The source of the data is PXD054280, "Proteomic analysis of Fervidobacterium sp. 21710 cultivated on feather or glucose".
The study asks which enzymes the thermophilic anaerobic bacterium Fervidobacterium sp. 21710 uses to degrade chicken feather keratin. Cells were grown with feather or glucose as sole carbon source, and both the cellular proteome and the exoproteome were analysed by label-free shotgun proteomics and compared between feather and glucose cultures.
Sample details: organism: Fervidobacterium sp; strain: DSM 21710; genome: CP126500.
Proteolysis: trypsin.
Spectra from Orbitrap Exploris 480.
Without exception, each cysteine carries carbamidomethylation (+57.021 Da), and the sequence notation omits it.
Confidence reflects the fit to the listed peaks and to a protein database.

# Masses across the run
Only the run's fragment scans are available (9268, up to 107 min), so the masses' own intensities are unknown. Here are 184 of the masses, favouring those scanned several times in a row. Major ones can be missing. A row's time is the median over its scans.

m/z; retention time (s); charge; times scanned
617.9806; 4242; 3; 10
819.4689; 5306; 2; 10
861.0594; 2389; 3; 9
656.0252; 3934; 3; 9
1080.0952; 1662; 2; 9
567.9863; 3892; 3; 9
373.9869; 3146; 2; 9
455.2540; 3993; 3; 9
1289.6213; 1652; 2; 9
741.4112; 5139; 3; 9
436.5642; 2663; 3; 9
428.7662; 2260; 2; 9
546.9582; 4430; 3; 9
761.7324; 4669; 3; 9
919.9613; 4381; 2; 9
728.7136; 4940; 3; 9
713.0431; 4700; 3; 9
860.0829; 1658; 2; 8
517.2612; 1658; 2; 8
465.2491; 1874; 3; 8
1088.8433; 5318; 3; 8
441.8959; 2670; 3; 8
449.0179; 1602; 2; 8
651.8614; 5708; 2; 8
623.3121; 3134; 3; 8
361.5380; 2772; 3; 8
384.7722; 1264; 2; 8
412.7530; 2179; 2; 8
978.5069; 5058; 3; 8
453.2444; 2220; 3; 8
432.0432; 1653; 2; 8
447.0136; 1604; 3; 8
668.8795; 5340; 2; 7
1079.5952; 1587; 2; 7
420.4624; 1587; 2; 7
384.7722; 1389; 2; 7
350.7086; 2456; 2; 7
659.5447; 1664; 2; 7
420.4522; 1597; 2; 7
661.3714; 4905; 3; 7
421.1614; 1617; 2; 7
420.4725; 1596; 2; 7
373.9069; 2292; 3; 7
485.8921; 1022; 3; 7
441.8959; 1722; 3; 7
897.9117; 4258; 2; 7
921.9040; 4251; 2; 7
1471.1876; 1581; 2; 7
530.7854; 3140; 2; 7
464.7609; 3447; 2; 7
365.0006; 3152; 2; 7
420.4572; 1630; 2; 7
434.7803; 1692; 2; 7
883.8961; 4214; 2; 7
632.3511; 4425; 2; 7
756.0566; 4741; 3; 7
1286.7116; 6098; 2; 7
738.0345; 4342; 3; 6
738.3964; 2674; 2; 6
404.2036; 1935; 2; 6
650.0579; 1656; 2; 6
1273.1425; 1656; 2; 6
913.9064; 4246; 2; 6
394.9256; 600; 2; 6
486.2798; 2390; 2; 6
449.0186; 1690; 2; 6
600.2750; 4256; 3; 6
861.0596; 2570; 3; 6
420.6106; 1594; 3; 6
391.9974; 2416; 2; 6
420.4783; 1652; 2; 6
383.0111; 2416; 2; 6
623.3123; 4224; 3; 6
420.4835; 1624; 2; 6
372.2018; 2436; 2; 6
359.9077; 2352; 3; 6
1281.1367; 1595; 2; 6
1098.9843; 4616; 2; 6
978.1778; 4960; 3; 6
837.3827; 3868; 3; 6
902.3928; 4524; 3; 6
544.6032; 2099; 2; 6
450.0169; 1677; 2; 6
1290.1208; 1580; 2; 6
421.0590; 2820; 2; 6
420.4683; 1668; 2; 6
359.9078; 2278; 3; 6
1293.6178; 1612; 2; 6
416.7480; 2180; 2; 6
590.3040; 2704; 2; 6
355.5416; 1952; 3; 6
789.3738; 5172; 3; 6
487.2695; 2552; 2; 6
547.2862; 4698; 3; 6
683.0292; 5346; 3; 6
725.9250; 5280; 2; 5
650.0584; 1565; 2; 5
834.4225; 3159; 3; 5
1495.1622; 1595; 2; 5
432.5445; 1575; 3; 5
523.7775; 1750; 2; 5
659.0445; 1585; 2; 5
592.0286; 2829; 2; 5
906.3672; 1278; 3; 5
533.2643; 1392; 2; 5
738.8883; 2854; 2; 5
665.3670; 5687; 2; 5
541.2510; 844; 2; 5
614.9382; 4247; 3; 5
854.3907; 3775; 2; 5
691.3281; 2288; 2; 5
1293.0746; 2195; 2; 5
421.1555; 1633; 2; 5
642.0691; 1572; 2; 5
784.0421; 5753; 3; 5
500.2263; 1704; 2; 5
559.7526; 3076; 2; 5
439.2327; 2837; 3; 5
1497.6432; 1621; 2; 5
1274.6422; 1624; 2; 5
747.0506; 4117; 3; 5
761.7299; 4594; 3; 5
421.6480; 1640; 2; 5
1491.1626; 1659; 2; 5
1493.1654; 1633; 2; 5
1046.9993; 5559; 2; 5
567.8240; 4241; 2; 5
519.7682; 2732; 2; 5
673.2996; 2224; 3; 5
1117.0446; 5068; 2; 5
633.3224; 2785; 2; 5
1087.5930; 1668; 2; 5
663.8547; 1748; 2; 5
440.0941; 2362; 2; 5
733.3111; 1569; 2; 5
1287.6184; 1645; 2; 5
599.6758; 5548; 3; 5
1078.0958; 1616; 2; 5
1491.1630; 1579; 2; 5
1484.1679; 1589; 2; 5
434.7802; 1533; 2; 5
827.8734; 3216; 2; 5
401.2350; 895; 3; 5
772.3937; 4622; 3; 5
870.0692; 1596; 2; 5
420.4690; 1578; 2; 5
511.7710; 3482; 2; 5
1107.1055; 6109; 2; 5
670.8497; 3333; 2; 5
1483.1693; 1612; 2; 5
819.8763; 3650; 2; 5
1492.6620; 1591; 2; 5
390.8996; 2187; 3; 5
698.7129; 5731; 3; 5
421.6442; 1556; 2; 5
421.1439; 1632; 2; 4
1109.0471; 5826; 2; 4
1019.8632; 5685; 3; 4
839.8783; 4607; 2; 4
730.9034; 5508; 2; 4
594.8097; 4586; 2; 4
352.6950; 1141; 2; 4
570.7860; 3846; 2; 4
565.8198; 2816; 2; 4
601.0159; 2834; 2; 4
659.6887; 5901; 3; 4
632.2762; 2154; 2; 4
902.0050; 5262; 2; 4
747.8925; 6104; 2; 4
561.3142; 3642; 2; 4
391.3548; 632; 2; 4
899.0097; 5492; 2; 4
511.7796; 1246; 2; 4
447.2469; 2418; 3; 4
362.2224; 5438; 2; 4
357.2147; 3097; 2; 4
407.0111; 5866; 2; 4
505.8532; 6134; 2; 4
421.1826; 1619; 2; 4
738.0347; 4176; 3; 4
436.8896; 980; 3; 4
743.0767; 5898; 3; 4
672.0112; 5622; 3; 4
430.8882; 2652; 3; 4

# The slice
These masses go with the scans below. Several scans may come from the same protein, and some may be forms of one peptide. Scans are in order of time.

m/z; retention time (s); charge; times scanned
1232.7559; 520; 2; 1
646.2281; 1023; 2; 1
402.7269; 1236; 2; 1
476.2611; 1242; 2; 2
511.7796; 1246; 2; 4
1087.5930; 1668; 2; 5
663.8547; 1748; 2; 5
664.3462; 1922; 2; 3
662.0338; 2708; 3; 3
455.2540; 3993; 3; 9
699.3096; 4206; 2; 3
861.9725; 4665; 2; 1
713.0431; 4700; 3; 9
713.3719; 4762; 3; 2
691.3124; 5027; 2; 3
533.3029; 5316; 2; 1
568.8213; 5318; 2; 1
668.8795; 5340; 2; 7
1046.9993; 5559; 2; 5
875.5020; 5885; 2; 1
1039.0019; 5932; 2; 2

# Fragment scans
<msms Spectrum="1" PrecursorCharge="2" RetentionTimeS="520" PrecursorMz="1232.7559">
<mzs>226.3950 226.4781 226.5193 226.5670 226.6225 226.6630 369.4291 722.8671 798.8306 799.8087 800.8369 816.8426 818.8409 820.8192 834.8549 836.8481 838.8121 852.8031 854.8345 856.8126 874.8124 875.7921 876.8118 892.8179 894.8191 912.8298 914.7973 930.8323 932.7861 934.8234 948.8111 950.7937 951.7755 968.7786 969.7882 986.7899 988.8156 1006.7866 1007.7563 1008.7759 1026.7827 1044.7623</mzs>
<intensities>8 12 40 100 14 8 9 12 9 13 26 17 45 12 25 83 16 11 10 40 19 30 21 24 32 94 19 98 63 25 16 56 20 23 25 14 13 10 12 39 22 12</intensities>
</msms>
Proposed peptide: not identified

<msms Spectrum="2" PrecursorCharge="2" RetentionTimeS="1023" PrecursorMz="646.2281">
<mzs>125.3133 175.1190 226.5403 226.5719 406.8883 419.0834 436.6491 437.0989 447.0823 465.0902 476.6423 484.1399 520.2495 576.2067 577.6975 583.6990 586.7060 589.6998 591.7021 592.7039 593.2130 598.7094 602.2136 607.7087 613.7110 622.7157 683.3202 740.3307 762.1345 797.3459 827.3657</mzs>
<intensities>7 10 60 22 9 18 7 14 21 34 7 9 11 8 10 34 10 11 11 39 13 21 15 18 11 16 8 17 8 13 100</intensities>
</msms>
Proposed peptide: not identified

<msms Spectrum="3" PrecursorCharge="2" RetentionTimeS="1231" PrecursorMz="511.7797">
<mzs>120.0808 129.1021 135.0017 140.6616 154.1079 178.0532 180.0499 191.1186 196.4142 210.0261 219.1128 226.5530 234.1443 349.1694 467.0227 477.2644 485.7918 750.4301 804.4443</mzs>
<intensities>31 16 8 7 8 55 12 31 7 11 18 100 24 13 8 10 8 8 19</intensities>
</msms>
Proposed peptide: AFEVVKDSK
Probability: 99%
Fragment annotation:
120.0808 imm. F
129.1021 y1-H2O
191.1186 a2
219.1128 b2
234.1443 y2
349.1694 y3
477.2644 y4
804.4443 y7

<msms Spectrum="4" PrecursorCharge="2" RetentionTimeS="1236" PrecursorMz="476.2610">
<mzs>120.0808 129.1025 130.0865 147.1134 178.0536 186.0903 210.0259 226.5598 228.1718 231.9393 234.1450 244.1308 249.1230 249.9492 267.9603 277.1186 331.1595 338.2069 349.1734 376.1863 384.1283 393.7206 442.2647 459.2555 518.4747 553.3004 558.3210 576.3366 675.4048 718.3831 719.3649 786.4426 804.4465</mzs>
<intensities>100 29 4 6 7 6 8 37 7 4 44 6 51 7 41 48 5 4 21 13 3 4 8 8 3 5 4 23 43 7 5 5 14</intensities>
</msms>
Relative to scan 3, this peptide measures about 71.04 Da lighter. The peaks in common include scan 3's y2, y3 and y7.
Proposed peptide: FEVVKDSK
Probability: 99%
Fragment annotation:
120.0808 imm. F
129.1025 y1-H2O
130.0865 y1-NH3
147.1134 y1
228.1718 internal-VK
234.1450 y2
244.1308 internal-KD
249.1230 a2
277.1186 b2
331.1595 y3-H2O
338.2069 y6++
349.1734 y3
376.1863 b3
393.7206 y7-H2O++
442.2647 internal-VVKD
459.2555 y4-H2O
558.3210 y5-H2O
576.3366 y5
675.4048 y6
718.3831 b6
786.4426 y7-H2O
804.4465 y7

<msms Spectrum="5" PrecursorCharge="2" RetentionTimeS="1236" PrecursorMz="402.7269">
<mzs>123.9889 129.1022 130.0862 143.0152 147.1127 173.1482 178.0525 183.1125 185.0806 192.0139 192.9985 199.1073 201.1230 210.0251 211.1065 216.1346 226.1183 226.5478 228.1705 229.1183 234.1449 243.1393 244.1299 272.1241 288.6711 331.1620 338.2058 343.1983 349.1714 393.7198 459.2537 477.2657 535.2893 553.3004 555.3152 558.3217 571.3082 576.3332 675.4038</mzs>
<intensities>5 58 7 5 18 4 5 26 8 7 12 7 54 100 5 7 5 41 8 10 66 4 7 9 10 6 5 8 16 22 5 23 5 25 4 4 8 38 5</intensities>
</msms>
Compared with scan 4, the neutral mass is about 147.07 Da lighter. The peaks in common include that scan's y1, y2, y3, y5, y6 and y6++. Shifted by that mass: that scan's b3 to 229.1183 (b2 here), b6 to 571.3082 (b5 here).
Proposed peptide: EVVKDSK
Probability: 99%
Fragment annotation:
129.1022 y1-H2O
130.0862 y1-NH3
147.1127 y1
201.1230 a2
211.1065 b2-H2O
216.1346 y2-H2O
228.1705 internal-VK
229.1183 b2
234.1449 y2
244.1299 internal-KD
288.6711 y5++
331.1620 y3-H2O
338.2058 y6++
343.1983 internal-VKD
349.1714 y3
393.7198 parent-H2O++
459.2537 y4-H2O
477.2657 y4
553.3004 b5-H2O
558.3217 y5-H2O
571.3082 b5
576.3332 y5
675.4038 y6

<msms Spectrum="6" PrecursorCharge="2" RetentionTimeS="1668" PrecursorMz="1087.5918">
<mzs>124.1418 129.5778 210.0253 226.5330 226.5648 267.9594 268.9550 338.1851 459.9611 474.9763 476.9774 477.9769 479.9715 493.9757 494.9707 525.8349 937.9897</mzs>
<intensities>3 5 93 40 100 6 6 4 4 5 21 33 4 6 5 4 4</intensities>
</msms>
Proposed peptide: no reliable match

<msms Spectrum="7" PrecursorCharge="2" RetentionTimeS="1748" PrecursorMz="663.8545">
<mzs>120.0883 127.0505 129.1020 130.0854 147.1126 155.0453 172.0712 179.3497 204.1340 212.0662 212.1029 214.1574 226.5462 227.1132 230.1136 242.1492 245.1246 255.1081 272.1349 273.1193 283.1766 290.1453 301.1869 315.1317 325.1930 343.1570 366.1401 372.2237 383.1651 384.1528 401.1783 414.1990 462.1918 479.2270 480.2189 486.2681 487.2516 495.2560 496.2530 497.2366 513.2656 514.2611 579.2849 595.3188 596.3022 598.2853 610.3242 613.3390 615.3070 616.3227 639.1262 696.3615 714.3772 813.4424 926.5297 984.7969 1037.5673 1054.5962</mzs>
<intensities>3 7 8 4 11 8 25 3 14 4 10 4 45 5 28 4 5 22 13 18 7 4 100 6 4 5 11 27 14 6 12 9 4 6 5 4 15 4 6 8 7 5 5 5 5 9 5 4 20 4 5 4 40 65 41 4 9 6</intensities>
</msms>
Proposed peptide: GNTQIVVQDAPGK
Probability: 99%
Fragment annotation:
129.1020 y1-H2O
130.0854 y1-NH3
147.1126 y1
155.0453 b2-NH3
172.0712 b2
204.1340 y2
212.1029 internal-TQ-H2O
230.1136 internal-TQ
242.1492 internal-QI
245.1246 a3
255.1081 b3-H2O
273.1193 b3
283.1766 y3-H2O
301.1869 y3
315.1317 internal-QDA
372.2237 y4
383.1651 b4-H2O
384.1528 b4-NH3
401.1783 b4
414.1990 internal-VQDA
486.2681 a5
487.2516 y5
496.2530 b5-H2O
497.2366 b5-NH3
514.2611 b5
595.3188 b6-H2O
596.3022 b6-NH3
598.2853 y6-NH3
615.3070 y6
696.3615 y7-H2O
714.3772 y7
813.4424 y8
926.5297 y9
1037.5673 y10-NH3
1054.5962 y10

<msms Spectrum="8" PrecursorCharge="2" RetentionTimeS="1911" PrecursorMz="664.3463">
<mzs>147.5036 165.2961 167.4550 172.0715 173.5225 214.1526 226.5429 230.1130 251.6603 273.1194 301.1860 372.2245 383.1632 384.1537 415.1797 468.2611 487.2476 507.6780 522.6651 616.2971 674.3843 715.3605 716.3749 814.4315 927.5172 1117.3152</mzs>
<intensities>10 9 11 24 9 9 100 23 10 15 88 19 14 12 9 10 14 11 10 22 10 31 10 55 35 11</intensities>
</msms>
Compared with scan 7, the neutral mass is about 0.98 Da heavier. Shared peaks include that scan's b2, b3, y3, y4 and y5. Shifted by that mass: that scan's y6 to 616.2971, y7 to 715.3605, y8 to 814.4315, y9 to 927.5172.
Proposed peptide: GNTQIVVQ(deam)DAPGK
Probability: 99%
Fragment annotation:
172.0715 b2
230.1130 internal-TQ
273.1194 b3
301.1860 y3
372.2245 y4
383.1632 b4-H2O
384.1537 b4-NH3
415.1797 internal-VQ(deam)DA
487.2476 y5
616.2971 y6
715.3605 y7
814.4315 y8
927.5172 y9

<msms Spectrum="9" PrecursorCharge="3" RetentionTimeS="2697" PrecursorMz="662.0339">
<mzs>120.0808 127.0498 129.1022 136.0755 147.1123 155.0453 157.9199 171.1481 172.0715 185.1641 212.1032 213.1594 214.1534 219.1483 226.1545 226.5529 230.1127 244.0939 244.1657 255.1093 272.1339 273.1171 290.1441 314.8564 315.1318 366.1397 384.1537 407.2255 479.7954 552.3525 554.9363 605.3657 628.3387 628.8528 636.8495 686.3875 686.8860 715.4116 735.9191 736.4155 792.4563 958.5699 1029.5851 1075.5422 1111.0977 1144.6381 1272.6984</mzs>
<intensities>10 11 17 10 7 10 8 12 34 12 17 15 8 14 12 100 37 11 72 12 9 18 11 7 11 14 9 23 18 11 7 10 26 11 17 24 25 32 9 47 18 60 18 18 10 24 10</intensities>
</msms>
Against scan 7, the neutral mass is about 657.39 Da heavier. Recurring here: scan 7's b2, b3 and y1. Shifted by that mass: that scan's y3 to 958.5699 (y9 here), y5 to 1144.6381 (y11 here), y6 to 1272.6984 (y12 here).
Proposed peptide: GNTQIVVQDAPGKAVVYPK
Probability: 99%
Fragment annotation:
129.1022 y1-H2O
136.0755 imm. Y
147.1123 y1
155.0453 b2-NH3
172.0715 b2
185.1641 internal-IV-CO
212.1032 internal-TQ-H2O
213.1594 internal-IV
226.1545 y2-H2O
230.1127 internal-TQ
244.0939 internal-QD
244.1657 y2
255.1093 b3-H2O
273.1171 b3
315.1318 internal-QDA
384.1537 b4-NH3
407.2255 y3
479.7954 y9++
552.3525 internal-PGKAVV
605.3657 y5
628.3387 y12-NH3++
636.8495 y12++
686.3875 y13++
686.8860 y13++ isotope
735.9191 y14++
792.4563 y15++
958.5699 y9
1144.6381 y11
1272.6984 y12

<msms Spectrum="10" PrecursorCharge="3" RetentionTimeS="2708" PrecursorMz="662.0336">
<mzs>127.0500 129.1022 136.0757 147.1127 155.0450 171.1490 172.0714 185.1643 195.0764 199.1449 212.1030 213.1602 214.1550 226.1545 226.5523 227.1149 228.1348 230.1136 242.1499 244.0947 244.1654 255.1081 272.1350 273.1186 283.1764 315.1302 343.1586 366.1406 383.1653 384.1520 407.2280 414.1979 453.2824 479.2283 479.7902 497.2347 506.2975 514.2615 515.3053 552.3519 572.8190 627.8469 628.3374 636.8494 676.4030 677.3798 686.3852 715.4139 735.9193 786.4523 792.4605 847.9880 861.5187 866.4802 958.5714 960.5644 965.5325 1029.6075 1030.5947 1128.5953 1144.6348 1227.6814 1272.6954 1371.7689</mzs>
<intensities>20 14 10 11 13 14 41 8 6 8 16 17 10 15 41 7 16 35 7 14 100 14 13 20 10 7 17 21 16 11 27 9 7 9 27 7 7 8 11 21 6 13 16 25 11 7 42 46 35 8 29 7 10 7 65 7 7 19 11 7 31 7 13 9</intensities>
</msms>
Same precursor as scan 9 and at about the same time. Recurring here: that scan's y9, y9++, y11, y12, y12++, y13++, y14++ and y15++.
Proposed peptide: GNTQIVVQDAPGKAVVYPK
Probability: 99%
Fragment annotation:
129.1022 y1-H2O
136.0757 imm. Y
147.1127 y1
155.0450 b2-NH3
171.1490 internal-VV-CO
172.0714 b2
185.1643 internal-IV-CO
199.1449 internal-VV
212.1030 internal-TQ-H2O
213.1602 internal-IV
214.1550 internal-QI-CO
226.1545 y2-H2O
228.1348 internal-VQ
230.1136 internal-TQ
242.1499 internal-QI
244.0947 internal-QD
244.1654 y2
255.1081 b3-H2O
273.1186 b3
283.1764 internal-PGK
315.1302 internal-QDA
343.1586 internal-VQD
383.1653 b4-H2O
384.1520 b4-NH3
407.2280 y3
414.1979 internal-VQDA
453.2824 internal-PGKAV
479.7902 y9++
497.2347 b5-NH3
506.2975 y4
514.2615 b5
515.3053 y10++
552.3519 internal-PGKAVV
572.8190 y11++
627.8469 y12-H2O++
628.3374 y12-NH3++
636.8494 y12++
676.4030 y6
677.3798 y13-H2O++
686.3852 y13++
735.9193 y14++
792.4605 y15++
861.5187 y8
958.5714 y9
1029.6075 y10
1144.6348 y11
1272.6954 y12
1371.7689 y13

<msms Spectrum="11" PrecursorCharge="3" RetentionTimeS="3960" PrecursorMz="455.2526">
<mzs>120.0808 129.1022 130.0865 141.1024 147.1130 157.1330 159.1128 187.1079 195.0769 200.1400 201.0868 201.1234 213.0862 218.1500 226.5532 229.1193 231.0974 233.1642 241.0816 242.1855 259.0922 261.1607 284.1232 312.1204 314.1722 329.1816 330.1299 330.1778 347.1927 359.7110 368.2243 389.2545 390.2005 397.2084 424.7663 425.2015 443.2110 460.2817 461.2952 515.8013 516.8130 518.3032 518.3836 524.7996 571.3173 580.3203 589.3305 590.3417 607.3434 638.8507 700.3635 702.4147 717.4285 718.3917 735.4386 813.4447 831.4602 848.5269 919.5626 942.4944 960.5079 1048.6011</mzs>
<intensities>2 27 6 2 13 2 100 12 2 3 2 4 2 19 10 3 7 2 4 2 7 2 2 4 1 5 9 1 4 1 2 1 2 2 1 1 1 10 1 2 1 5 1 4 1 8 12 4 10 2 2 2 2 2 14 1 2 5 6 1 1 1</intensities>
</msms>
Proposed peptide: SVEEAIKFIEAK
Probability: 99%
Fragment annotation:
120.0808 imm. F
129.1022 y1-H2O
130.0865 y1-NH3
147.1130 y1
159.1128 a2
187.1079 b2
200.1400 y2-H2O
201.0868 internal-EA
201.1234 y2-NH3
218.1500 y2
229.1193 internal-VE
231.0974 internal-EE-CO
233.1642 internal-FI-CO
241.0816 internal-EE-H2O
242.1855 internal-IK
259.0922 internal-EE
261.1607 internal-FI
312.1204 internal-EEA-H2O
314.1722 internal-EAI
329.1816 y3-H2O
330.1299 internal-EEA
347.1927 y3
359.7110 y6-NH3++
368.2243 y6++
389.2545 internal-IKF
390.2005 internal-FIE
424.7663 y7++
443.2110 internal-EEAI
460.2817 y4
515.8013 y9-H2O++
524.7996 y9++
580.3203 y10-H2O++
589.3305 y10++
607.3434 y5
717.4285 y6-H2O
735.4386 y6
848.5269 y7
919.5626 y8
1048.6011 y9

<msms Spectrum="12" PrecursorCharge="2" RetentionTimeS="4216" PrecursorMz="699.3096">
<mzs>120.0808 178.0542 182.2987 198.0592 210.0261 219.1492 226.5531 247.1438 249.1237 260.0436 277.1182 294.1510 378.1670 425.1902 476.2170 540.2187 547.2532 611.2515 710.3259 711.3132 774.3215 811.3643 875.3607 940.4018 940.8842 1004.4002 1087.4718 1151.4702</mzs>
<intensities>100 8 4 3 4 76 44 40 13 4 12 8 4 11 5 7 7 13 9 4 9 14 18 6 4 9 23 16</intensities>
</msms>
Proposed peptide: FVFETYADMM(ox)K
Probability: 80%
Could also be: FVFETYADM(ox)MK 20%
Fragment annotation for the first candidate:
120.0808 imm. F
219.1492 a2
247.1438 b2
277.1182 y2-NH3
294.1510 y2
378.1670 internal-FET
425.1902 y3
476.2170 y4-CH4SO
540.2187 y4
547.2532 y5-CH4SO
611.2515 y5
774.3215 y6
811.3643 y7-CH4SO
875.3607 y7
940.4018 y8-CH4SO
1004.4002 y8
1087.4718 y9-CH4SO
1151.4702 y9

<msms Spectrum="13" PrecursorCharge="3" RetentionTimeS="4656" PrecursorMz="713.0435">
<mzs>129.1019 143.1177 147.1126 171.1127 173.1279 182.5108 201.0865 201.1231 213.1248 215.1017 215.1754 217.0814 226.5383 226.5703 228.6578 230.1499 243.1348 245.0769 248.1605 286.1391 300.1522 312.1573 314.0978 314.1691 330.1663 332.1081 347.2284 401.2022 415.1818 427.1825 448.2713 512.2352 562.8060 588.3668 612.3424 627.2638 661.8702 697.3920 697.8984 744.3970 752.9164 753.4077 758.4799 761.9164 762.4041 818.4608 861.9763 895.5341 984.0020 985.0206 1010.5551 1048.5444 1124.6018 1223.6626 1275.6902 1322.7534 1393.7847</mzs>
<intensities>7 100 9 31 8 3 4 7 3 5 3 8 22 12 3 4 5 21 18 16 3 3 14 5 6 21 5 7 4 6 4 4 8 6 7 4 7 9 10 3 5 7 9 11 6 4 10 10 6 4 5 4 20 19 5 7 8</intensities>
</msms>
Proposed peptide: AVDESIEAVVNDHGLLQVTK
Probability: 99%
Fragment annotation:
129.1019 y1-H2O
143.1177 a2
147.1126 y1
171.1127 b2
173.1279 internal-SI-CO
201.0865 internal-EA
201.1231 internal-SI
215.1017 internal-VD
217.0814 internal-ES
230.1499 y2-H2O
243.1348 internal-IE
245.0769 internal-DE
248.1605 y2
286.1391 b3
312.1573 internal-ESI-H2O
314.0978 internal-DES-H2O
314.1691 internal-IEA
330.1663 internal-ESI
332.1081 internal-DES
347.2284 y3
401.2022 internal-SIEA
415.1818 b4
448.2713 y8++
562.8060 y10++
588.3668 y5
612.3424 y11++
661.8702 y12++
697.3920 y13++
697.8984 y13++ isotope
752.9164 y14-H2O++
753.4077 y14-NH3++
758.4799 y7
761.9164 y14++
818.4608 y15++
861.9763 y16++
895.5341 y8
984.0020 y18++
1010.5551 y9
1124.6018 y10
1223.6626 y11
1322.7534 y12
1393.7847 y13

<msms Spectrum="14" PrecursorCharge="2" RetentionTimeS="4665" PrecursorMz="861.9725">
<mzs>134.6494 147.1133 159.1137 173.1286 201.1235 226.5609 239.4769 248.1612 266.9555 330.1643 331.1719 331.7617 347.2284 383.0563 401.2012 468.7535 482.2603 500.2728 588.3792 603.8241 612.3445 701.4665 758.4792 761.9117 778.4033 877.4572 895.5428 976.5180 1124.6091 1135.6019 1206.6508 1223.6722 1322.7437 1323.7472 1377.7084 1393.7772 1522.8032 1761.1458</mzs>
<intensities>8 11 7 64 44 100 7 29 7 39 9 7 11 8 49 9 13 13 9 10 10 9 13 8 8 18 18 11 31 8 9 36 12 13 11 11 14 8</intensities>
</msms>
Against scan 13, this peptide measures about 414.18 Da lighter. Recurring here: that scan's y7, y8, y10, y11, y11++, y12, y13 and y14++.
Proposed peptide: SIEAVVNDHGLLQVTK
Probability: 99%
Fragment annotation:
147.1133 y1
173.1286 a2
201.1235 b2
248.1612 y2
330.1643 b3
347.2284 y3
401.2012 b4
482.2603 b5-H2O
500.2728 b5
588.3792 y5
603.8241 y11-NH3++
612.3445 y11++
701.4665 y6
758.4792 y7
761.9117 y14++
895.5428 y8
1124.6091 y10
1206.6508 y11-NH3
1223.6722 y11
1322.7437 y12
1323.7472 y12 isotope
1393.7772 y13
1522.8032 y14

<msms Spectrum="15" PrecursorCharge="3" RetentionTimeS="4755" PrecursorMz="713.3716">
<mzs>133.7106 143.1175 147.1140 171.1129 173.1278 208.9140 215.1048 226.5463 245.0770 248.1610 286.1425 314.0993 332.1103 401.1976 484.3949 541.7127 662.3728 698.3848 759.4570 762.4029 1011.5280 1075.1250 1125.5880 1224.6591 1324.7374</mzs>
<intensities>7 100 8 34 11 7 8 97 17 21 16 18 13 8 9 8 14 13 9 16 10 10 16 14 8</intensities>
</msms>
Compared with scan 13, this peptide measures about 0.98 Da heavier. Shared peaks include scan 13's b2, b3, y1 and y2. Moved by the same mass, divided by the ion's charge: scan 13's y7 to 759.4570, y9 to 1011.5280, y10 to 1125.5880, y11 to 1224.6591, y12++ to 662.3728.
Proposed peptide: AVDESIEAVVNDHGLLQ(deam)VTK
Probability: 80%
Could also be: AVDESIEAVVN(deam)DHGLLQVTK 10%
Fragment annotation for the first candidate:
143.1175 a2
147.1140 y1
171.1129 b2
215.1048 internal-VD
245.0770 internal-DE
248.1610 y2
286.1425 b3
314.0993 internal-DES-H2O
332.1103 internal-DES
662.3728 y12++
759.4570 y7
762.4029 y14++
1011.5280 y9
1125.5880 y10
1224.6591 y11

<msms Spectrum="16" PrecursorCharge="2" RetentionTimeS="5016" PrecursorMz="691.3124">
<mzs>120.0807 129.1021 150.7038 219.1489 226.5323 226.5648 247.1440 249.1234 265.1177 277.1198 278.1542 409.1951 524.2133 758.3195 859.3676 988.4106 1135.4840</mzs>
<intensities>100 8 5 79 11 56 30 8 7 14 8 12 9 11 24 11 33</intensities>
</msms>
Proposed peptide: FVFETYADMMK
Probability: 99%
Fragment annotation:
120.0807 imm. F
129.1021 y1-H2O
219.1489 a2
247.1440 b2
249.1234 internal-FE-CO
265.1177 internal-TY
277.1198 internal-FE
278.1542 y2
409.1951 y3
524.2133 y4
758.3195 y6
859.3676 y7
988.4106 y8
1135.4840 y9

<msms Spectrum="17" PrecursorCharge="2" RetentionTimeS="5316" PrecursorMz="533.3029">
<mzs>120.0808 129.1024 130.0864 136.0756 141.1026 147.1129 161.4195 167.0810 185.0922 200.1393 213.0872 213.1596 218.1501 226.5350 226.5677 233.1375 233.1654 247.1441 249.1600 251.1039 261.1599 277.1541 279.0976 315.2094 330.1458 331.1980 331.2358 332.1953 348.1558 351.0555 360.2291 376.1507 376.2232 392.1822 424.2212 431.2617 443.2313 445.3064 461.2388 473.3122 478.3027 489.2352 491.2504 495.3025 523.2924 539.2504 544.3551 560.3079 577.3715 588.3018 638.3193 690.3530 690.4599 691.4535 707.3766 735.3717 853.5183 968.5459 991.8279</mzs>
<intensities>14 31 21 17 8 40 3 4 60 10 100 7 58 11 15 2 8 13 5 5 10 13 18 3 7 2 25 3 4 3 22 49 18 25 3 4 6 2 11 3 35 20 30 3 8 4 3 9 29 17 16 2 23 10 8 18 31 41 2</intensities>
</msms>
Proposed peptide: PDYLVFIAK
Probability: 99%
Fragment annotation:
120.0808 imm. F
129.1024 y1-H2O
130.0864 y1-NH3
136.0756 imm. Y
147.1129 y1
185.0922 a2
200.1393 y2-H2O
213.0872 b2
213.1596 internal-LV
218.1501 y2
233.1654 internal-FI-CO
247.1441 internal-VF
249.1600 internal-YL-CO
251.1039 internal-DY-CO
261.1599 internal-FI
277.1541 internal-YL
279.0976 internal-DY
331.2358 y3
332.1953 internal-FIA
348.1558 a3
360.2291 internal-LVF
376.1507 b3
376.2232 internal-YLV
392.1822 internal-DYL
461.2388 a4
473.3122 internal-LVFI
478.3027 y4
489.2352 b4
491.2504 internal-DYLV
523.2924 internal-YLVF
560.3079 a5
577.3715 y5
588.3018 b5
690.4599 y6
707.3766 a6
735.3717 b6
853.5183 y7
968.5459 y8

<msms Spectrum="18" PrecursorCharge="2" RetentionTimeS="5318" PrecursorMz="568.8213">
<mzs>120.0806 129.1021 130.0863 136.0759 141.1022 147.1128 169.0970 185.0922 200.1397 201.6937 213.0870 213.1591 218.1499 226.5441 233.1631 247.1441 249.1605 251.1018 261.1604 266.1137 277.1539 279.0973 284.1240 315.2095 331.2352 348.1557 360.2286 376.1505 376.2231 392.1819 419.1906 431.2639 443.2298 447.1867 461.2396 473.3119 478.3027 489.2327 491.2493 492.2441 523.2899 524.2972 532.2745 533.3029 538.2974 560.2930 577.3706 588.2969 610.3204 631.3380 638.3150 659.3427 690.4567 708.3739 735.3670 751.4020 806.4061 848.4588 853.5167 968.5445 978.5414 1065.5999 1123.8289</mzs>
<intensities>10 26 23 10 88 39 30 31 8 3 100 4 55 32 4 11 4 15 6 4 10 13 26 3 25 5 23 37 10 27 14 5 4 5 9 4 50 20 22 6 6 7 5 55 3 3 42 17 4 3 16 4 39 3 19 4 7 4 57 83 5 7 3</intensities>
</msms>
Relative to scan 17, this peptide measures about 71.04 Da heavier. Recurring here: that scan's y1, y2, y3, y4, y5, y6, y7 and y8. Shifted by that mass: scan 17's b2 to 284.1240 (b3 here), b3 to 447.1867 (b4 here), b5 to 659.3427 (b6 here), b6 to 806.4061 (b7 here).
Proposed peptide: APDYLVFIAK
Probability: 99%
Fragment annotation:
120.0806 imm. F
129.1021 y1-H2O
130.0863 y1-NH3
136.0759 imm. Y
141.1022 a2
147.1128 y1
169.0970 b2
185.0922 internal-PD-CO
200.1397 y2-H2O
213.0870 internal-PD
213.1591 internal-LV
218.1499 y2
233.1631 internal-FI-CO
247.1441 internal-VF
249.1605 internal-YL-CO
251.1018 internal-DY-CO
261.1604 internal-FI
266.1137 b3-H2O
277.1539 internal-YL
279.0973 internal-DY
284.1240 b3
331.2352 y3
360.2286 internal-LVF
376.1505 internal-PDY
376.2231 internal-YLV
392.1819 internal-DYL
419.1906 a4
431.2639 internal-VFIA
447.1867 b4
473.3119 internal-LVFI
478.3027 y4
489.2327 internal-PDYL
491.2493 internal-DYLV
523.2899 internal-YLVF
524.2972 y9-H2O++
533.3029 y9++
577.3706 y5
659.3427 b6
690.4567 y6
735.3670 internal-PDYLVF
806.4061 b7
853.5167 y7
968.5445 y8
1065.5999 y9

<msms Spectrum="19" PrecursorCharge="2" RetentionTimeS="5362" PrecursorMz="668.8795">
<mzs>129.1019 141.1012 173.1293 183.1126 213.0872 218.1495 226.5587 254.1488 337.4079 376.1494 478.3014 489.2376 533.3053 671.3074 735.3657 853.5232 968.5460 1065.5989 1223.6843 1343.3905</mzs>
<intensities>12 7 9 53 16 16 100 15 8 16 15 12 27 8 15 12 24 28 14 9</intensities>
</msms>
Relative to scan 18, this peptide measures about 200.12 Da heavier. The peaks in common include that scan's y2, y4, y7, y8, y9 and y9++.
Proposed peptide: ISAPDYLVFIAK
Probability: 99%
Fragment annotation:
129.1019 y1-H2O
173.1293 a2
183.1126 b2-H2O
213.0872 internal-PD
218.1495 y2
254.1488 b3-H2O
376.1494 internal-PDY
478.3014 y4
489.2376 internal-PDYL
533.3053 y9++
853.5232 y7
968.5460 y8
1065.5989 y9
1223.6843 y11

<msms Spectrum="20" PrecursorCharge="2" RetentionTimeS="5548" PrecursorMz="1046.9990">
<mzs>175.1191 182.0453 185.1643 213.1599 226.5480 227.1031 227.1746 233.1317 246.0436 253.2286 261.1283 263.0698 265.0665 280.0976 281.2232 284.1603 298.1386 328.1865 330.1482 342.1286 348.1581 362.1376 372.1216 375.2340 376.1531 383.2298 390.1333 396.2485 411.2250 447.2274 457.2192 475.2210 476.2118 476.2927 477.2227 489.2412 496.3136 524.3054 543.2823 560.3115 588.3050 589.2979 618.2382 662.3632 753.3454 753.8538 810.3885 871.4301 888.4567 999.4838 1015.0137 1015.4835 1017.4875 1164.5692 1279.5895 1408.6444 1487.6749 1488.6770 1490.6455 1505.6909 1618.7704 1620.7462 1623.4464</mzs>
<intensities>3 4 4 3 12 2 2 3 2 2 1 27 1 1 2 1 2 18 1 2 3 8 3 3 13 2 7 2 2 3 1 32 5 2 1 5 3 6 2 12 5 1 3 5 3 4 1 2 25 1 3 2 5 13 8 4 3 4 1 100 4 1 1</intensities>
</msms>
Proposed peptide: LVDM(ox)IPEDFEPEWTSLR
Probability: 99%
Fragment annotation:
175.1191 y1
185.1643 a2
213.1599 b2
227.1031 internal-PE
233.1317 internal-M(ox)I-CO
261.1283 internal-M(ox)I
263.0698 internal-DM(ox)
328.1865 b3
342.1286 internal-PED
362.1376 internal-VDM(ox)
375.2340 y3
376.1531 internal-DM(ox)I
411.2250 b4-CH4SO
447.2274 a4
475.2210 b4
524.3054 b5-CH4SO
560.3115 a5
588.3050 b5
618.2382 internal-PEDFE
662.3632 y5
753.3454 y12++
753.8538 y12++ isotope
871.4301 y7-NH3
888.4567 y7
999.4838 y8-H2O
1017.4875 y8
1164.5692 y9
1279.5895 y10
1408.6444 y11
1487.6749 y12-H2O
1488.6770 y12-NH3
1505.6909 y12
1618.7704 y13

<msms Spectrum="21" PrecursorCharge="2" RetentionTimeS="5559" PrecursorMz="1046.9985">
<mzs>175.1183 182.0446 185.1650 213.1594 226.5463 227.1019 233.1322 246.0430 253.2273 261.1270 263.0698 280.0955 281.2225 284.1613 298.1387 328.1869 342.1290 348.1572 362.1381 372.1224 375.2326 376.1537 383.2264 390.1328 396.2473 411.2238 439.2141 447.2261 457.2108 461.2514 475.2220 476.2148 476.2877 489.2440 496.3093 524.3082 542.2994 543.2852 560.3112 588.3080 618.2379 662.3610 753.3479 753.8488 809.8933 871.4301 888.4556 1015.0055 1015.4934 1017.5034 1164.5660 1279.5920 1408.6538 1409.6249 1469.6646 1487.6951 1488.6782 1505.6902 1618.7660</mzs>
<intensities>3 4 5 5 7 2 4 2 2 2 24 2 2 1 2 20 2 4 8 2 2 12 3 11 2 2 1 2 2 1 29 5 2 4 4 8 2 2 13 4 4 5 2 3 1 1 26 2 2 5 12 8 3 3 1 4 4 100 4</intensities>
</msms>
The same precursor as scan 20 and at about the same time. Shared peaks include that scan's y7, y8, y9, y10, y11, y12, y12++ and y13.
Proposed peptide: LVDM(ox)IPEDFEPEWTSLR
Probability: 99%
Fragment annotation:
175.1183 y1
185.1650 a2
213.1594 b2
227.1019 internal-PE
233.1322 internal-M(ox)I-CO
261.1270 internal-M(ox)I
263.0698 internal-DM(ox)
328.1869 b3
342.1290 internal-PED
362.1381 internal-VDM(ox)
375.2326 y3
376.1537 internal-DM(ox)I
411.2238 b4-CH4SO
447.2261 a4
457.2108 b4-H2O
475.2220 b4
476.2877 y4
524.3082 b5-CH4SO
560.3112 a5
588.3080 b5
618.2379 internal-PEDFE
662.3610 y5
753.3479 y12++
753.8488 y12++ isotope
809.8933 y13++
871.4301 y7-NH3
888.4556 y7
1017.5034 y8
1164.5660 y9
1279.5920 y10
1408.6538 y11
1487.6951 y12-H2O
1488.6782 y12-NH3
1505.6902 y12
1618.7660 y13

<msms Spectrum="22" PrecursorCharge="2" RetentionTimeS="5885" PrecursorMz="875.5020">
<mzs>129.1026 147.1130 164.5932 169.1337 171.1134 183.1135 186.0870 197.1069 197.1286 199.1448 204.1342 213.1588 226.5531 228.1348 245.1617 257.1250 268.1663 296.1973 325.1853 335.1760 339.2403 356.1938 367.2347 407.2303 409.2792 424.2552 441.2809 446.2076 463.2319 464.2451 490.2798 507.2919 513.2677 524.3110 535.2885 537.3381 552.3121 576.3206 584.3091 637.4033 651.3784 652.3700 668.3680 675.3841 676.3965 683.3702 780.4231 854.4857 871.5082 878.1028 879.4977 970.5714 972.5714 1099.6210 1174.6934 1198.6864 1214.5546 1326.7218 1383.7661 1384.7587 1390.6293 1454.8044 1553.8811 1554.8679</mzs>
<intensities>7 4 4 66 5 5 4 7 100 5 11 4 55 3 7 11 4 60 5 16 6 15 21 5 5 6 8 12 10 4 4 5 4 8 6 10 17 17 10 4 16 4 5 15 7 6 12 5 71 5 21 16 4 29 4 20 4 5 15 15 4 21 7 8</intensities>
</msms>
Proposed peptide: PVVAGQVEVPVVLQMGK
Probability: 99%
Fragment annotation:
129.1026 y1-H2O
147.1130 y1
169.1337 a2
171.1134 internal-VA
186.0870 internal-GQ
197.1286 b2
199.1448 internal-VV
204.1342 y2
213.1588 internal-VL
228.1348 internal-QV
257.1250 internal-AGQ
296.1973 b3
335.1760 y3
339.2403 a4
356.1938 internal-VAGQ
367.2347 b4
409.2792 internal-PVVL
424.2552 b5
446.2076 y4-NH3
463.2319 y4
535.2885 b6-NH3
537.3381 internal-PVVLQ
552.3121 b6
576.3206 y5
651.3784 b7
675.3841 y6
683.3702 y13-H2O++
780.4231 b8
854.4857 y8-NH3
871.5082 y8
879.4977 b9
970.5714 y9
1099.6210 y10
1174.6934 b12
1198.6864 y11
1326.7218 y12
1383.7661 y13
1384.7587 y13 isotope
1454.8044 y14
1553.8811 y15

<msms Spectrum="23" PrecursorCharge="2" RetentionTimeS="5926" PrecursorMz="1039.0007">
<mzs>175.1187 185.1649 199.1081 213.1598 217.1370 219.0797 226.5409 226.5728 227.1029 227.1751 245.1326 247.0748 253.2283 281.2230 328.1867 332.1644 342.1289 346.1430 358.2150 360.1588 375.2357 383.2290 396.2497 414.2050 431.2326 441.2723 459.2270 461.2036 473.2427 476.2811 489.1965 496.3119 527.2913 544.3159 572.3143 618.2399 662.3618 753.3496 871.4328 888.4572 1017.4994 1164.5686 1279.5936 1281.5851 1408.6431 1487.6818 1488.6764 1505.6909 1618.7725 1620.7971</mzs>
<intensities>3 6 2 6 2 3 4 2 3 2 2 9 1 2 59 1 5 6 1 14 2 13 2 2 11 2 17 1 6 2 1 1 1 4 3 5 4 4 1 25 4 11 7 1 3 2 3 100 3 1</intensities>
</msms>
Relative to scan 21, the neutral mass is about 16.00 Da lighter. Shared peaks include that scan's y7, y8, y9, y10, y11, y12, y12++ and y13. Moved by the same mass: that scan's b4 to 459.2270, b5 to 572.3143.
Proposed peptide: LVDMIPEDFEPEWTSLR
Probability: 99%
Fragment annotation:
175.1187 y1
185.1649 a2
199.1081 internal-PE-CO
213.1598 b2
217.1370 internal-MI-CO
219.0797 internal-DM-CO
227.1029 internal-PE
245.1326 internal-MI
247.0748 internal-DM
328.1867 b3
342.1289 internal-PED
346.1430 internal-VDM
360.1588 internal-DMI
375.2357 y3
431.2326 a4
459.2270 b4
476.2811 y4
489.1965 internal-PEDF
544.3159 a5
572.3143 b5
618.2399 internal-PEDFE
662.3618 y5
753.3496 y12++
871.4328 y7-NH3
888.4572 y7
1017.4994 y8
1164.5686 y9
1279.5936 y10
1408.6431 y11
1487.6818 y12-H2O
1488.6764 y12-NH3
1505.6909 y12
1618.7725 y13

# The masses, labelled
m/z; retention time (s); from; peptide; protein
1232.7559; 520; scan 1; unlabelled; -
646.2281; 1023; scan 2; unlabelled; -
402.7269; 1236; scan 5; EVVKDSK; EF-hand domain-containing protein (A0A7V4NFN0)
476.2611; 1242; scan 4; FEVVKDSK; EF-hand domain-containing protein (A0A7V4NFN0)
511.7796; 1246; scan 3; AFEVVKDSK; EF-hand domain-containing protein (A0A7V4NFN0)
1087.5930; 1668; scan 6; unlabelled; -
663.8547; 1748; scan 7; GNTQIVVQDAPGK; a variant or close relative of EF-hand domain-containing protein (A0A7V4NFN0)
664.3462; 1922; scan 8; GNTQIVVQ(deam)DAPGK; a variant or close relative of EF-hand domain-containing protein (A0A7V4NFN0)
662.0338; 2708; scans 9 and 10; GNTQIVVQDAPGKAVVYPK; a variant or close relative of EF-hand domain-containing protein (A0A7V4NFN0)
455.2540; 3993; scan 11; SVEEAIKFIEAK; a variant or close relative of EF-hand domain-containing protein (A0A7V4NFN0)
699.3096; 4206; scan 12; FVFETYADMM(ox)K (site uncertain); a variant or close relative of EF-hand domain-containing protein (A0A7V4NFN0)
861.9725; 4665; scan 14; SIEAVVNDHGLLQVTK; EF-hand domain-containing protein (A0A7V4NFN0)
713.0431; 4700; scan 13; AVDESIEAVVNDHGLLQVTK; EF-hand domain-containing protein (A0A7V4NFN0)
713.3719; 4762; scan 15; AVDESIEAVVNDHGLLQ(deam)VTK (site uncertain); EF-hand domain-containing protein (A0A7V4NFN0)
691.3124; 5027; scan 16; FVFETYADMMK; a variant or close relative of EF-hand domain-containing protein (A0A7V4NFN0)
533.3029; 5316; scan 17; PDYLVFIAK; EF-hand domain-containing protein (A0A7V4NFN0)
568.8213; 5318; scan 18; APDYLVFIAK; EF-hand domain-containing protein (A0A7V4NFN0)
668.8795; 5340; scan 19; ISAPDYLVFIAK; EF-hand domain-containing protein (A0A7V4NFN0)
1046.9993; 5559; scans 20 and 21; LVDM(ox)IPEDFEPEWTSLR; EF-hand domain-containing protein (A0A7V4NFN0)
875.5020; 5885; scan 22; PVVAGQVEVPVVLQMGK; EF-hand domain-containing protein (A0A7V4NFN0)
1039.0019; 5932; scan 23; LVDMIPEDFEPEWTSLR; EF-hand domain-containing protein (A0A7V4NFN0)

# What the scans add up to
- Scans 3, 4, 5, 7, 8, 9, 10, 11, 12, 13, 14, 15, 16, 17, 18, 19, 20, 21, 22 and 23: 14 peptides of EF-hand domain-containing protein (ENT78_06540, A0A7V4NFN0, Fervidobacterium pennivorans) or of its close relatives.